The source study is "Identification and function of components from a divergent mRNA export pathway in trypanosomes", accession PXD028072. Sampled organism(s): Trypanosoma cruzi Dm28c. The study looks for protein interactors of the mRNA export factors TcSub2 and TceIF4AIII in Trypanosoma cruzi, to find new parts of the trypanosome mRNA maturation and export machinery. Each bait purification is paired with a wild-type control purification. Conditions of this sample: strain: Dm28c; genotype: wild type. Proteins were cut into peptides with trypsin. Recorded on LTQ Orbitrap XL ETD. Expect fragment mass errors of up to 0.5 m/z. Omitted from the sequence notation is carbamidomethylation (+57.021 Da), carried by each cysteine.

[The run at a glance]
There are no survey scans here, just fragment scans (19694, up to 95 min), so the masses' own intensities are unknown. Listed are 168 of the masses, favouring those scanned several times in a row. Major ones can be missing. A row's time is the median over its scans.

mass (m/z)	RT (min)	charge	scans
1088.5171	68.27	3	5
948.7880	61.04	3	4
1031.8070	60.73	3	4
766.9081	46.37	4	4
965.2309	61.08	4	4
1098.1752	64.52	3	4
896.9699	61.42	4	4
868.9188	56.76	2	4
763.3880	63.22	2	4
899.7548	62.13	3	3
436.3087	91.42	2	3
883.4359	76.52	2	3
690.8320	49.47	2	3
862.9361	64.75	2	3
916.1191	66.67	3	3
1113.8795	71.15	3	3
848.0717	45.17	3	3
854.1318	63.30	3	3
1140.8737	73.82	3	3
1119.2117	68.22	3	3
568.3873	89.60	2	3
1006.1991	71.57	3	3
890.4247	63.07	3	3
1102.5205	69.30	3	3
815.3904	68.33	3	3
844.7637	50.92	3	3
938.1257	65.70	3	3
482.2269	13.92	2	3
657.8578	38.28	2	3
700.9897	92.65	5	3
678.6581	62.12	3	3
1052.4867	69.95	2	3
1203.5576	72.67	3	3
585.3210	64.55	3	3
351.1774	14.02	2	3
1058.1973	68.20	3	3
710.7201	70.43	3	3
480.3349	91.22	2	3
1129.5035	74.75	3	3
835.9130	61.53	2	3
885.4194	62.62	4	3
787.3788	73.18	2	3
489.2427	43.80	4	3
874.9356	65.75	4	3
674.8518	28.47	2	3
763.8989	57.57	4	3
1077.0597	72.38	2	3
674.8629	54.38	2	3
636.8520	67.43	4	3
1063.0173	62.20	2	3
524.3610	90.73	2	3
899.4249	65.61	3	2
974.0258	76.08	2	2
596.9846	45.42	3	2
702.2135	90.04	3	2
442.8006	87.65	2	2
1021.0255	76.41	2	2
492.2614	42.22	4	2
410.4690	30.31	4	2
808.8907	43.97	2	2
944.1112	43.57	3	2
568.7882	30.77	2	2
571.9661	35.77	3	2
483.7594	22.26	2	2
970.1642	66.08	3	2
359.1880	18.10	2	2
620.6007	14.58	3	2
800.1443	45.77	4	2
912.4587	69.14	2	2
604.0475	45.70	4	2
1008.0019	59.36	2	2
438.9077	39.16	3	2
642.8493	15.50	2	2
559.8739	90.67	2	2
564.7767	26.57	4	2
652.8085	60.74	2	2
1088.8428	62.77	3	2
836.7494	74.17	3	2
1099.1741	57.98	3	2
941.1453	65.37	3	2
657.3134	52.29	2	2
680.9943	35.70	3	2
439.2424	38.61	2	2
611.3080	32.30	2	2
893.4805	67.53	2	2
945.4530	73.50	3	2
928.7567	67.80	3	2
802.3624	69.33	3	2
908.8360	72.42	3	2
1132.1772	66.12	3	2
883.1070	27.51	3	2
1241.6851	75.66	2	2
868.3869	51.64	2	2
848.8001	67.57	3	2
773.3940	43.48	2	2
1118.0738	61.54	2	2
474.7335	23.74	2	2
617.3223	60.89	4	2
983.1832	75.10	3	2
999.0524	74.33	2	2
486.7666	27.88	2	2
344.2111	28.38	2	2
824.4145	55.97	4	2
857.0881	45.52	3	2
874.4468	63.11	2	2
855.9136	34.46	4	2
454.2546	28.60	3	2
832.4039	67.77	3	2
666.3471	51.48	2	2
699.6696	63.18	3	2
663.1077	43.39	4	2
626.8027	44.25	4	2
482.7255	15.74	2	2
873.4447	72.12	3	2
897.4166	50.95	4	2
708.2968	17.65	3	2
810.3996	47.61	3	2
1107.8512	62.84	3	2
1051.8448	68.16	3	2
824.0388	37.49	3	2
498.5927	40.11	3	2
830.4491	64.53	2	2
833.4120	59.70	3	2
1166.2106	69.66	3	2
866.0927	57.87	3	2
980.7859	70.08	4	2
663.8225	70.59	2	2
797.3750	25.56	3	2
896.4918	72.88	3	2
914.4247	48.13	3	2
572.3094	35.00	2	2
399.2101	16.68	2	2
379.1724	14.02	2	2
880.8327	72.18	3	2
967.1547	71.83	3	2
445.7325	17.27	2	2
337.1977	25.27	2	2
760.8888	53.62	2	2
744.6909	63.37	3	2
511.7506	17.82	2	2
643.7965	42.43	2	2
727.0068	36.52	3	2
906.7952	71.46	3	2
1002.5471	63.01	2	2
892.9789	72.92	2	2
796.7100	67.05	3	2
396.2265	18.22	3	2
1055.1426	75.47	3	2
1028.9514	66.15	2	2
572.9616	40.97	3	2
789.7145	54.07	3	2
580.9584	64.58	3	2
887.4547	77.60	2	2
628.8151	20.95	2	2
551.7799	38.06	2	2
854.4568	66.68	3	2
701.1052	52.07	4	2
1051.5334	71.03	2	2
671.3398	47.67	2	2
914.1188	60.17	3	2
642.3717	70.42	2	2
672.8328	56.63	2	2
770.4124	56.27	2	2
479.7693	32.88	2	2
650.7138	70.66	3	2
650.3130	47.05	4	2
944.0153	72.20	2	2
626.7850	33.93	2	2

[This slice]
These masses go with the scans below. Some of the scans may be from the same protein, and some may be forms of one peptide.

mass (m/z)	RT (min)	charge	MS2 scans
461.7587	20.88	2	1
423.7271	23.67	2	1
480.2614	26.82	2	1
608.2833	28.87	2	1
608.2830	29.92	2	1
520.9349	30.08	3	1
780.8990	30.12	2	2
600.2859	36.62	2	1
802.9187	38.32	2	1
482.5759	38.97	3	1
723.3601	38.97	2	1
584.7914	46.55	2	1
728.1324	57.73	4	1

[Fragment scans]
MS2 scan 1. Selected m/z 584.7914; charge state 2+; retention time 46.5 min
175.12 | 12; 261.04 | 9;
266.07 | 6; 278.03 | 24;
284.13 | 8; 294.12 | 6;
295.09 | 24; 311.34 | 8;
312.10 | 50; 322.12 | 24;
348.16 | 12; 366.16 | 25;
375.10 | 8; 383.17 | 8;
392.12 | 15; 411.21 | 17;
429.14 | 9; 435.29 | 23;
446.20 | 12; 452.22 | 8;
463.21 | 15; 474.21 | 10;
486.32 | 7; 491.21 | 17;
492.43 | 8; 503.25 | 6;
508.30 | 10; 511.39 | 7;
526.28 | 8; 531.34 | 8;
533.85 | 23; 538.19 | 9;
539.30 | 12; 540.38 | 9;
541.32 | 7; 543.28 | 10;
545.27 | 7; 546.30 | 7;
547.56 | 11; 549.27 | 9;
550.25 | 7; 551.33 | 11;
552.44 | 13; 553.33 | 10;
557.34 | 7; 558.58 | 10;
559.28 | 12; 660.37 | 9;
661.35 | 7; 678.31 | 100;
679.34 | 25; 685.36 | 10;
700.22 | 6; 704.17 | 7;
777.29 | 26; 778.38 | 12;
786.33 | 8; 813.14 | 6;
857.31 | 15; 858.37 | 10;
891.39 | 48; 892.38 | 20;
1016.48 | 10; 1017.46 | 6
Putative peptide: YNNVNELFR
Chance of being right: 0.99
Explained peaks:
* 175.12 = y1
* 322.12 = y2
* 435.29 = y3
* 678.31 = y5
* 777.29 = y6
* 891.39 = y7
* 446.20 = y7 2+
* 503.25 = y8 2+
* 278.03 = b2
* 392.12 = b3
* 491.21 = b4
* 261.04 = b2-NH3
* 375.10 = b3-NH3
* 474.21 = b4-NH3
* 463.21 = a4
* 679.34 = y5 isotope
* 778.38 = y6 isotope
* 892.38 = y7 isotope

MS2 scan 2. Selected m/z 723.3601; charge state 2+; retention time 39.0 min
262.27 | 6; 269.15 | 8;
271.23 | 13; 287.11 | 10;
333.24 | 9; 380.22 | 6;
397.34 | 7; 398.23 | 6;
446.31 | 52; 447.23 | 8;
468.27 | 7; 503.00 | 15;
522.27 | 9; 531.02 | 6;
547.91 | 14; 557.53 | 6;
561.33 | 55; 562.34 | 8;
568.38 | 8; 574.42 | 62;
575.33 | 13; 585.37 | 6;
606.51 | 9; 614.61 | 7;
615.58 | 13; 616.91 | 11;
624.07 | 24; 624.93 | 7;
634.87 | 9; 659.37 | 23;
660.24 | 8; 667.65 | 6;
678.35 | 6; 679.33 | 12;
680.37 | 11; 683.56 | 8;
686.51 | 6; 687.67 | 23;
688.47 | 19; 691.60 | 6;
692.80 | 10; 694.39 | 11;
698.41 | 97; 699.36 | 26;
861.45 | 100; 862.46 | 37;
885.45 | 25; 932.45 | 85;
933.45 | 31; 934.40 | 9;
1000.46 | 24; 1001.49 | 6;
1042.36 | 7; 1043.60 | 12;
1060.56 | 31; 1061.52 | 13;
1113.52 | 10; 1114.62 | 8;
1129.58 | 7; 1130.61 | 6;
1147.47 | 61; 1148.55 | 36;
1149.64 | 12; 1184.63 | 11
Putative peptide: AGAVSQAYHDLASR
Chance of being right: 0.99
Explained peaks:
* 262.27 = y2
* 333.24 = y3
* 446.31 = y4
* 561.33 = y5
* 698.41 = y6
* 861.45 = y7
* 932.45 = y8
* 1060.56 = y9
* 531.02 = y9 2+
* 1147.47 = y10
* 574.42 = y10 2+
* 624.07 = y11 2+
* 659.37 = y12 2+
* 585.37 = b7
* 885.45 = b9
* 1000.46 = b10
* 1113.52 = b11
* 1184.63 = b12
* 1043.60 = y9-NH3
* 1129.58 = y10-H2O
* 568.38 = b7-NH3
* 271.23 = a4
* 447.23 = y4 isotope
* 562.34 = y5 isotope
* 699.36 = y6 isotope
* 862.46 = y7 isotope
* 933.45 = y8 isotope
* 1001.49 = b10 isotope
* 1061.52 = y9 isotope
* 1114.62 = b11 isotope
* 1148.55 = y10 isotope

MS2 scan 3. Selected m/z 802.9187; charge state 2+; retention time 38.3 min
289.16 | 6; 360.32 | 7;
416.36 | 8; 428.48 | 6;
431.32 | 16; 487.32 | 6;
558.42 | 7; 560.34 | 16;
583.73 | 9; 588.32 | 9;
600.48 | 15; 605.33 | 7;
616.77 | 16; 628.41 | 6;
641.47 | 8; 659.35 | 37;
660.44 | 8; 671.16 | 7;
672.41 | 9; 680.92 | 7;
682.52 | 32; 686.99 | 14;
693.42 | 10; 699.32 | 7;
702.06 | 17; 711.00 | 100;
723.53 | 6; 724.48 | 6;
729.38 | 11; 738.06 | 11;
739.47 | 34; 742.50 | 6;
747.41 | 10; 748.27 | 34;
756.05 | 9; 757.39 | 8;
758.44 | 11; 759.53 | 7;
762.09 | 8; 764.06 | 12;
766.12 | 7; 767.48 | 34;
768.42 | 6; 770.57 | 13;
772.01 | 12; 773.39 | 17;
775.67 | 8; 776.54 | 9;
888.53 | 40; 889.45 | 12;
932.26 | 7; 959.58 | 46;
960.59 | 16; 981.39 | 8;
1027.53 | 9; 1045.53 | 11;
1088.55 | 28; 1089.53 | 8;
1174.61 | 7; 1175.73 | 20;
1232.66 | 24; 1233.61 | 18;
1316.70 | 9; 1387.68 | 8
Putative peptide: ALGMGSEATKVEAAAAK
Chance of being right: 0.99
Explained peaks:
* 289.16 = y3
* 360.32 = y4
* 431.32 = y5
* 560.34 = y6
* 659.35 = y7
* 888.53 = y9
* 959.58 = y10
* 1088.55 = y11
* 1175.73 = y12
* 1232.66 = y13
* 616.77 = y13 2+
* 682.52 = y14 2+
* 711.00 = y15 2+
* 767.48 = y16 2+
* 1045.53 = b11
* 1174.61 = b12
* 1316.70 = b14
* 1387.68 = b15
* 641.47 = y7-H2O
* 702.06 = y15-H2O 2+
* 758.44 = y16-H2O 2+
* 628.41 = b7-H2O
* 699.32 = b8-H2O
* 1027.53 = b11-H2O
* 660.44 = y7 isotope
* 889.45 = y9 isotope
* 960.59 = y10 isotope
* 1089.53 = y11 isotope
* 1233.61 = y13 isotope

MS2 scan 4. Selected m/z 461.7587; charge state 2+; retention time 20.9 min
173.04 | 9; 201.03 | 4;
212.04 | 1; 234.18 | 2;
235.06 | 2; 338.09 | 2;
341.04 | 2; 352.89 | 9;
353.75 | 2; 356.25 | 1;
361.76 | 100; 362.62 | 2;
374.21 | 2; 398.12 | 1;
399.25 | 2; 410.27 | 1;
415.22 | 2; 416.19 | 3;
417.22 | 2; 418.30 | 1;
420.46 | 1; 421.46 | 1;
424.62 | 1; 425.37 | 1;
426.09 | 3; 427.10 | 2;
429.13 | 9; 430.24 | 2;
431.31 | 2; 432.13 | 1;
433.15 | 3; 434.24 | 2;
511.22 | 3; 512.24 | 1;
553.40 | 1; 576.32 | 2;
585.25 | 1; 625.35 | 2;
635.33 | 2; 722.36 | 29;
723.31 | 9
Putative peptide: SIPNHQVK
Chance of being right: 0.99
Explained peaks:
* 511.22 = y4
* 722.36 = y6
* 361.76 = y6 2+
* 201.03 = b2
* 173.04 = a2
* 512.24 = y4 isotope
* 723.31 = y6 isotope

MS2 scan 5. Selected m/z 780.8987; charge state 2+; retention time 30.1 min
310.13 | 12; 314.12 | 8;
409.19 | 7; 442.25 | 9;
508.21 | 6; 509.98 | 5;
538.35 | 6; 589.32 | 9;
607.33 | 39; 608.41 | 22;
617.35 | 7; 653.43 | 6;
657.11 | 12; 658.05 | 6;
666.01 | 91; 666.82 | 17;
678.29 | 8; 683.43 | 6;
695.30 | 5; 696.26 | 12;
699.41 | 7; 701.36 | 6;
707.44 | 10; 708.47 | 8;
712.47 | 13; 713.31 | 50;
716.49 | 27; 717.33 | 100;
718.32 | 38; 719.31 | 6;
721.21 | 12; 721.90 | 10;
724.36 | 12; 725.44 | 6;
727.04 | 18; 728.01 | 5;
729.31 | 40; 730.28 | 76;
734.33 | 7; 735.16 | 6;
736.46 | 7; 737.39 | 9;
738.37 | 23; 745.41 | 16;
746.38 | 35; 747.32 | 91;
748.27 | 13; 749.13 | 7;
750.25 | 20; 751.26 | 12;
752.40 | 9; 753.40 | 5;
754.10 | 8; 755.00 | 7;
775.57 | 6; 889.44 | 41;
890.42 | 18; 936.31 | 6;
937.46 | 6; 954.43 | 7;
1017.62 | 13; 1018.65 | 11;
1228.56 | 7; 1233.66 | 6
Putative peptide: ETPSEKNPAPTVYK
Chance of being right: 0.99
Explained peaks:
* 409.19 = y3
* 607.33 = y5
* 678.29 = y6
* 775.57 = y7
* 889.44 = y8
* 1017.62 = y9
* 666.01 = y12 2+
* 716.49 = y13 2+
* 442.25 = b8 2+
* 954.43 = b9
* 589.32 = y5-H2O
* 936.31 = b9-H2O
* 310.13 = y2 or b3-H2O
* 890.42 = y8 isotope
* 1018.65 = y9 isotope

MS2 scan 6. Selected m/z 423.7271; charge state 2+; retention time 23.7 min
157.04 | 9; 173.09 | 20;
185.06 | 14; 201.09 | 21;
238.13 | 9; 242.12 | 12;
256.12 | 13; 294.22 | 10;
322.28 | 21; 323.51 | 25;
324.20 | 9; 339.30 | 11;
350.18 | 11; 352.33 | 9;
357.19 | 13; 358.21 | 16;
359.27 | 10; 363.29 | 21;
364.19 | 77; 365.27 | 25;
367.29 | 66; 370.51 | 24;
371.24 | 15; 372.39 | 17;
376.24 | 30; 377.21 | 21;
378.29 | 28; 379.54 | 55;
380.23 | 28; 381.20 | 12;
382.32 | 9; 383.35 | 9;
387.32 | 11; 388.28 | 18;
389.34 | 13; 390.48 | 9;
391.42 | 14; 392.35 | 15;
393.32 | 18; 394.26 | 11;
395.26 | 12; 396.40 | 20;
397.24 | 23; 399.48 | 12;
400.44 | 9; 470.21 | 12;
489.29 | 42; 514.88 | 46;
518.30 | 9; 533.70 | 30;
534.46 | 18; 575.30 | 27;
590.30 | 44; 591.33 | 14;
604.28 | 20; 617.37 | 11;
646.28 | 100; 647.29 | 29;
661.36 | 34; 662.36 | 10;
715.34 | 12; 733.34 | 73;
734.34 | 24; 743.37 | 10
Putative peptide: ISAGHSFK
Chance of being right: 0.99
Explained peaks:
* 294.22 = y2
* 518.30 = y4
* 575.30 = y5
* 646.28 = y6
* 733.34 = y7
* 367.29 = y7 2+
* 201.09 = b2
* 173.09 = a2
* 647.29 = y6 isotope
* 734.34 = y7 isotope

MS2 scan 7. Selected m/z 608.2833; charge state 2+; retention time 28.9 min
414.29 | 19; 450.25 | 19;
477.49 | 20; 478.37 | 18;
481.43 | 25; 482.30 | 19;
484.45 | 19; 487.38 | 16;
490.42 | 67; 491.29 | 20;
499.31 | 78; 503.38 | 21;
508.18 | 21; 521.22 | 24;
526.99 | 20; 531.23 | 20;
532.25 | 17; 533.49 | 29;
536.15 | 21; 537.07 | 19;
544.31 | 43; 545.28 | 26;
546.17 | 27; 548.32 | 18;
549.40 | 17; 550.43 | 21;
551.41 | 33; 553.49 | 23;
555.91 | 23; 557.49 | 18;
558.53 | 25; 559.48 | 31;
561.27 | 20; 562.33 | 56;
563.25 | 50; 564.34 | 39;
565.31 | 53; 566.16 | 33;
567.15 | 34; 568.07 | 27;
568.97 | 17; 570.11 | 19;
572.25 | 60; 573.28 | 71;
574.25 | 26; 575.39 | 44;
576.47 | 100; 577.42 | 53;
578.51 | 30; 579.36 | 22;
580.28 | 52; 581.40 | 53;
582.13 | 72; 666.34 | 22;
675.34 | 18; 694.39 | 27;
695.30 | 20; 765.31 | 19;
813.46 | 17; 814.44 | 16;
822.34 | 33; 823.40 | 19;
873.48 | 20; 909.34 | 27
Putative peptide: LSTTM[+15.9949]TSMAEK
Chance of being right: 0.90
Explained peaks:
* 565.31 = y5
* 666.34 = y6
* 813.46 = y7

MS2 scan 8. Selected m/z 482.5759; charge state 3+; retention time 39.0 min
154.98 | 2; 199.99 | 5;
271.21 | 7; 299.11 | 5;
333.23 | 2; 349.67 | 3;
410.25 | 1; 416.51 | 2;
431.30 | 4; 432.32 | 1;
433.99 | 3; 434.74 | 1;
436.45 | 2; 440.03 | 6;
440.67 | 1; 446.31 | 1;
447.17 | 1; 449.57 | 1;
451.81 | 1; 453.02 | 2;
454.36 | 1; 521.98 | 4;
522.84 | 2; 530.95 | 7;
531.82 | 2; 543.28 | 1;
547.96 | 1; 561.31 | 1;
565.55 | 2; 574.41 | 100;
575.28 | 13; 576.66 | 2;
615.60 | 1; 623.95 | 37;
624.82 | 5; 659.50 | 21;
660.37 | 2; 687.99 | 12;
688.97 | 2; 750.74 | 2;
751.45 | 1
The same neutral mass as scan 2, at another charge and at about the same time. Recurring here: that scan's y9 2+, y10 2+, y11 2+ and y12 2+.
Putative peptide: AGAVSQAYHDLASR
Chance of being right: 0.99
Explained peaks:
* 349.67 = y6 2+
* 431.30 = y7 2+
* 530.95 = y9 2+
* 574.41 = y10 2+
* 623.95 = y11 2+
* 416.51 = y11 3+
* 659.50 = y12 2+
* 440.03 = y12 3+
* 687.99 = y13 2+
* 199.99 = b3
* 299.11 = b4
* 271.21 = a4

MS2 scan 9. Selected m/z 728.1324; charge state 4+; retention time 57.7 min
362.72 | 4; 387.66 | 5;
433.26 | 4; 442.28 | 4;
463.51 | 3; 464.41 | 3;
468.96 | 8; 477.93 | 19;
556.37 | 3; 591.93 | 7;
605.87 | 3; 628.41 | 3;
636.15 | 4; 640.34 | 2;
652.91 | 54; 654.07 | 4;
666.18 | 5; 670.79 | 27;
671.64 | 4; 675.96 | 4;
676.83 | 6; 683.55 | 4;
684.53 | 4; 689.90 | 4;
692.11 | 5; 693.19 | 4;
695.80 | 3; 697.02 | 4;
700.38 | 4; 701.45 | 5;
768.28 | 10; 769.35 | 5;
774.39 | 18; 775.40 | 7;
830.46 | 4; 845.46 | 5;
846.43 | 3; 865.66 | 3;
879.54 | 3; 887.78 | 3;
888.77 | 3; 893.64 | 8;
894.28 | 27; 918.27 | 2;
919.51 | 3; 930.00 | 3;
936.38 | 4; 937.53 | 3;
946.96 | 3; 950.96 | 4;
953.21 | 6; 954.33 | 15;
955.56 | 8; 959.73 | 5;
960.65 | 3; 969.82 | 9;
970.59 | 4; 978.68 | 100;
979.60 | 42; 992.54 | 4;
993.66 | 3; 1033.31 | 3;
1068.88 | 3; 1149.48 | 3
Putative peptide: ETPSEKNPAPTVYKFEVFAPNFVVAK
Chance of being right: 0.90
Explained peaks:
* 774.39 = y7
* 992.54 = y9
* 879.54 = y15 2+
* 930.00 = y16 2+
* 978.68 = y17 2+
* 652.91 = y17 3+
* 954.33 = b9
* 477.93 = b9 2+
* 768.28 = b7-H2O
* 936.38 = b9-H2O
* 468.96 = b9-H2O 2+
* 969.82 = y17-H2O 2+ or y17-NH3 2+
* 775.40 = y7 isotope
* 937.53 = b9-H2O isotope
* 993.66 = y9 isotope

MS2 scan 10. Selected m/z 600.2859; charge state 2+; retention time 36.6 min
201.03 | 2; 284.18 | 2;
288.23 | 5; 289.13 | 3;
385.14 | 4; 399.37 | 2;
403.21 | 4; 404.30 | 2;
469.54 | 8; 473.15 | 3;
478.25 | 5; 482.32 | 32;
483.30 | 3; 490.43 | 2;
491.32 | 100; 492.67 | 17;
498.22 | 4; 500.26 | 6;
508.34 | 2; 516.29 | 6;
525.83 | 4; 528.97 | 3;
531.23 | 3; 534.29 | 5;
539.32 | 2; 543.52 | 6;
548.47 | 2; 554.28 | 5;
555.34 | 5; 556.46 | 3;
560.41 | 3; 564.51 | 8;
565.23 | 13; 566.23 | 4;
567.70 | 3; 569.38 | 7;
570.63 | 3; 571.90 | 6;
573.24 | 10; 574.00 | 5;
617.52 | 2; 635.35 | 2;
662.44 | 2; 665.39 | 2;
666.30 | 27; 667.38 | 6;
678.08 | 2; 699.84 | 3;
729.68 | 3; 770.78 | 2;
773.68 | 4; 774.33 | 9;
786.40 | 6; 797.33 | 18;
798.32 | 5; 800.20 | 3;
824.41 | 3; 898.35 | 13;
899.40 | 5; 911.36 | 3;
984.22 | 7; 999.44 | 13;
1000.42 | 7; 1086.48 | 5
Against scan 7, the neutral mass is about 15.99 Da lighter. Shared peaks include that scan's y5 and y6. Moved by the same mass: that scan's y7 to 797.33.
Putative peptide: LSTTMTSMAEK
Chance of being right: 0.99
Explained peaks:
* 478.25 = y4
* 565.23 = y5
* 666.30 = y6
* 797.33 = y7
* 898.35 = y8
* 999.44 = y9
* 1086.48 = y10
* 201.03 = b2
* 403.21 = b4
* 534.29 = b5
* 635.35 = b6
* 491.32 = y9-H2O 2+
* 284.18 = b3-H2O
* 385.14 = b4-H2O
* 516.29 = b5-H2O
* 566.23 = y5 isotope
* 667.38 = y6 isotope
* 798.32 = y7 isotope
* 899.40 = y8 isotope
* 1000.42 = y9 isotope

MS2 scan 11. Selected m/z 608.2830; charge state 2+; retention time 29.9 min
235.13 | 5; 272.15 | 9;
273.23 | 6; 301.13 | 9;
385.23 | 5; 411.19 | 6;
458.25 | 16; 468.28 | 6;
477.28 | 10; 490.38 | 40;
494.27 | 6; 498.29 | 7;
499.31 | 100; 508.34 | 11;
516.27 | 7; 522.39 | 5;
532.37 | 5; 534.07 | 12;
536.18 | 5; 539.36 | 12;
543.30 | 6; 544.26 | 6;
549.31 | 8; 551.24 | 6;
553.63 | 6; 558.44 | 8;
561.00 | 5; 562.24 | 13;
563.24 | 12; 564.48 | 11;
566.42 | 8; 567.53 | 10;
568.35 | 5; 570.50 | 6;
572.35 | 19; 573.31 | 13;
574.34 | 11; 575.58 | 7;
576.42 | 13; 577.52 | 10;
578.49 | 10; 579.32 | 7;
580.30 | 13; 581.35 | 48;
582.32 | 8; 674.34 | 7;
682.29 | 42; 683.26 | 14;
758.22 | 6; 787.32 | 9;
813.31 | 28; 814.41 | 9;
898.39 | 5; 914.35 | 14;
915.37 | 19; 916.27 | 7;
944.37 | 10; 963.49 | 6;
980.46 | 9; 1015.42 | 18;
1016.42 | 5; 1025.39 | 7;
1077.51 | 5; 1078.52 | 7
Against scan 10, the neutral mass is about 15.99 Da heavier. Moved by the same mass: that scan's y4 to 494.27, y5 to 581.35, y6 to 682.29, y7 to 813.31, y8 to 914.35.
Putative peptide: LSTTMTSM[+15.9949]AEK
Chance of being right: 0.99
Explained peaks:
* 494.27 = y4
* 581.35 = y5
* 682.29 = y6
* 813.31 = y7
* 914.35 = y8
* 1015.42 = y9
* 508.34 = y9 2+
* 499.31 = y9-H2O 2+
* 385.23 = b4-H2O
* 516.27 = b5-H2O
* 582.32 = y5 isotope
* 683.26 = y6 isotope
* 814.41 = y7 isotope
* 1016.42 = y9 isotope

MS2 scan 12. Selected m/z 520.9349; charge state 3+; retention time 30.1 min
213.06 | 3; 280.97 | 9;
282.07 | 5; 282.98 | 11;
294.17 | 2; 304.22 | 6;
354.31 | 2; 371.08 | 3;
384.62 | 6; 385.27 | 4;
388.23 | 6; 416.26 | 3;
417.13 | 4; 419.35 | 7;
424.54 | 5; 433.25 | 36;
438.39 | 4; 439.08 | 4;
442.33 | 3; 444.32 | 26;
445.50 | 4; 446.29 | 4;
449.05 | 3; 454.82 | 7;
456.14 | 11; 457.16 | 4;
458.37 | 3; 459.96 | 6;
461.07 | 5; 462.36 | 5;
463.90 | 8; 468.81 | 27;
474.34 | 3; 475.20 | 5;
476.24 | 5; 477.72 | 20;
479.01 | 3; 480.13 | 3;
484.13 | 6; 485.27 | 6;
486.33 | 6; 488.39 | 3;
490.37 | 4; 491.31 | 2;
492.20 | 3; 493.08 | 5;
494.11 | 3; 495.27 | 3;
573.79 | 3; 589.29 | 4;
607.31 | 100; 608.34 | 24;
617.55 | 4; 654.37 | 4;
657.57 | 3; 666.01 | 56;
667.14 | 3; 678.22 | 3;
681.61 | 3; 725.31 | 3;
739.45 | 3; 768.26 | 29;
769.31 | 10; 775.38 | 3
Same neutral mass as scan 5, at another charge and at about the same time. The peaks in common include scan 5's y5, y7 and y12 2+.
Putative peptide: ETPSEKNPAPTVYK
Chance of being right: 0.99
Explained peaks:
* 607.31 = y5
* 775.38 = y7
* 666.01 = y12 2+
* 444.32 = y12 3+
* 477.72 = b9 2+
* 768.26 = b7-H2O
* 433.25 = b8-H2O 2+
* 468.81 = b9-H2O 2+
* 608.34 = y5 isotope
* 769.31 = b7-H2O isotope

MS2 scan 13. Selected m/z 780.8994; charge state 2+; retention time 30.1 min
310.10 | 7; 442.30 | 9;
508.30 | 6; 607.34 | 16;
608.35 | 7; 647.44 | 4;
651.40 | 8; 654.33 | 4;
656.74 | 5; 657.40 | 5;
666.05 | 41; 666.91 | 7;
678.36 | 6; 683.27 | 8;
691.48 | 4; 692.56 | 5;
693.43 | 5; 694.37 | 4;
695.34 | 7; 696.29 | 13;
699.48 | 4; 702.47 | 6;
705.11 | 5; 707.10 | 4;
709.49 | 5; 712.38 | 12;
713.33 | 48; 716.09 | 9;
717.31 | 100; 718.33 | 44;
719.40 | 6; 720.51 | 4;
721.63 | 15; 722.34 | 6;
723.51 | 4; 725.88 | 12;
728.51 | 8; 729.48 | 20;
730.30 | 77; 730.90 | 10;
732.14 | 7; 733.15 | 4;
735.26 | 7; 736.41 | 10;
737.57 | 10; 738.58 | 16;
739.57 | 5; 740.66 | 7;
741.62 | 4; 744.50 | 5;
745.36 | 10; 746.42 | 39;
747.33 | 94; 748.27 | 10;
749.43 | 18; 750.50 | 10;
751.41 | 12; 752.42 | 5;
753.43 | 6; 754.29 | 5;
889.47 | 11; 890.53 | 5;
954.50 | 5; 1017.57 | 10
The same precursor as scan 5 and at about the same time. Recurring here: that scan's b8 2+, b9, y5, y6, y8, y9 and y12 2+.
Putative peptide: ETPSEKNPAPTVYK
Chance of being right: 0.90
Explained peaks:
* 607.34 = y5
* 678.36 = y6
* 889.47 = y8
* 1017.57 = y9
* 666.05 = y12 2+
* 442.30 = b8 2+
* 954.50 = b9
* 654.33 = b6-H2O
* 608.35 = y5 isotope
* 890.53 = y8 isotope

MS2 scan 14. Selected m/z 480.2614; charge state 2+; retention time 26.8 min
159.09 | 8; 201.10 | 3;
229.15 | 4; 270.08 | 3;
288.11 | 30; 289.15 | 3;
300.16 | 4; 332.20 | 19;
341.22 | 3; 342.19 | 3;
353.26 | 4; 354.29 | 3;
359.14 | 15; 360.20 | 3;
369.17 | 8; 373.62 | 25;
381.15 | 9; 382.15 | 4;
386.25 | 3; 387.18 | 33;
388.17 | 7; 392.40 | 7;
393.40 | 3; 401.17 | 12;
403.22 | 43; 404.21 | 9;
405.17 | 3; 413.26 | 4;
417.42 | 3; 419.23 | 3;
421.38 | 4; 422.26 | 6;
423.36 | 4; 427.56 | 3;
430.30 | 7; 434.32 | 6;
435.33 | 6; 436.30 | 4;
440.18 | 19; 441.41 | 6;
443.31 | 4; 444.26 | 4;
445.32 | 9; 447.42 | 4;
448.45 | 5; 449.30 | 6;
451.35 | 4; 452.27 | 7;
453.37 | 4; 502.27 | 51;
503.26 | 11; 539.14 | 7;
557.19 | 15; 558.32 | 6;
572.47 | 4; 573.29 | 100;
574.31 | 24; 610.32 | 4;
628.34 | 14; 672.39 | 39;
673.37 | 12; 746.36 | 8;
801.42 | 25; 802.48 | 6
Putative peptide: SAEVAVANAK
Chance of being right: 0.99
Explained peaks:
* 332.20 = y3
* 403.22 = y4
* 502.27 = y5
* 573.29 = y6
* 672.39 = y7
* 801.42 = y8
* 401.17 = y8 2+
* 159.09 = b2
* 288.11 = b3
* 387.18 = b4
* 557.19 = b6
* 628.34 = b7
* 201.10 = y2-NH3
* 386.25 = y4-NH3
* 270.08 = b3-H2O
* 369.17 = b4-H2O
* 440.18 = b5-H2O
* 610.32 = b7-H2O
* 359.14 = a4
* 388.17 = b4 isotope
* 404.21 = y4 isotope
* 503.26 = y5 isotope
* 558.32 = b6 isotope
* 574.31 = y6 isotope
* 673.37 = y7 isotope
* 802.48 = y8 isotope

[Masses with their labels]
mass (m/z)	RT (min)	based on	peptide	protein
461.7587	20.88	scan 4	SIPNHQVK	Ribosomal L18ae/LX protein domain (A0A7J6Y2F1)
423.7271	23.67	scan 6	ISAGHSFK	Uncharacterized protein (A0A2V2X062)
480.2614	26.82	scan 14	SAEVAVANAK	Uncharacterized protein (A0A2V2X062)
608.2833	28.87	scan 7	LSTTM[+15.9949]TSMAEK	Uncharacterized protein (A0A2V2X062)
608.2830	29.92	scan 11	LSTTMTSM[+15.9949]AEK	Uncharacterized protein (A0A2V2X062)
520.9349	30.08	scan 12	ETPSEKNPAPTVYK	Ribosomal L18ae/LX protein domain (A0A7J6Y2F1)
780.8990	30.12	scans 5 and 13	ETPSEKNPAPTVYK	Ribosomal L18ae/LX protein domain (A0A7J6Y2F1)
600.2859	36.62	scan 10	LSTTMTSMAEK	Uncharacterized protein (A0A2V2X062)
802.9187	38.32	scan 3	ALGMGSEATKVEAAAAK	Uncharacterized protein (A0A2V2X062)
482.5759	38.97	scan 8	AGAVSQAYHDLASR	Ribosomal L18ae/LX protein domain (A0A7J6Y2F1)
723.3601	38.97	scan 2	AGAVSQAYHDLASR	Ribosomal L18ae/LX protein domain (A0A7J6Y2F1)
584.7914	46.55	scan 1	YNNVNELFR	Uncharacterized protein (A0A2V2X062)
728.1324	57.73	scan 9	ETPSEKNPAPTVYKFEVFAPNFVVAK	Ribosomal L18ae/LX protein domain (A0A7J6Y2F1)

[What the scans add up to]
- Scans 1, 3, 6, 7, 10, 11 and 14: 5 peptides of Uncharacterized protein (C3747_44g141, A0A2V2X062). These scans cover residues 32-42, 120-129, 146-154, 224-231 and 243-259 of its 268 residues.
- Scans 2, 4, 5, 8, 9, 12 and 13: 4 peptides of Ribosomal L18ae/LX protein domain (ECC02_006405, A0A7J6Y2F1). These scans cover residues 79-104, 166-179 and 194-201 of its 243 residues.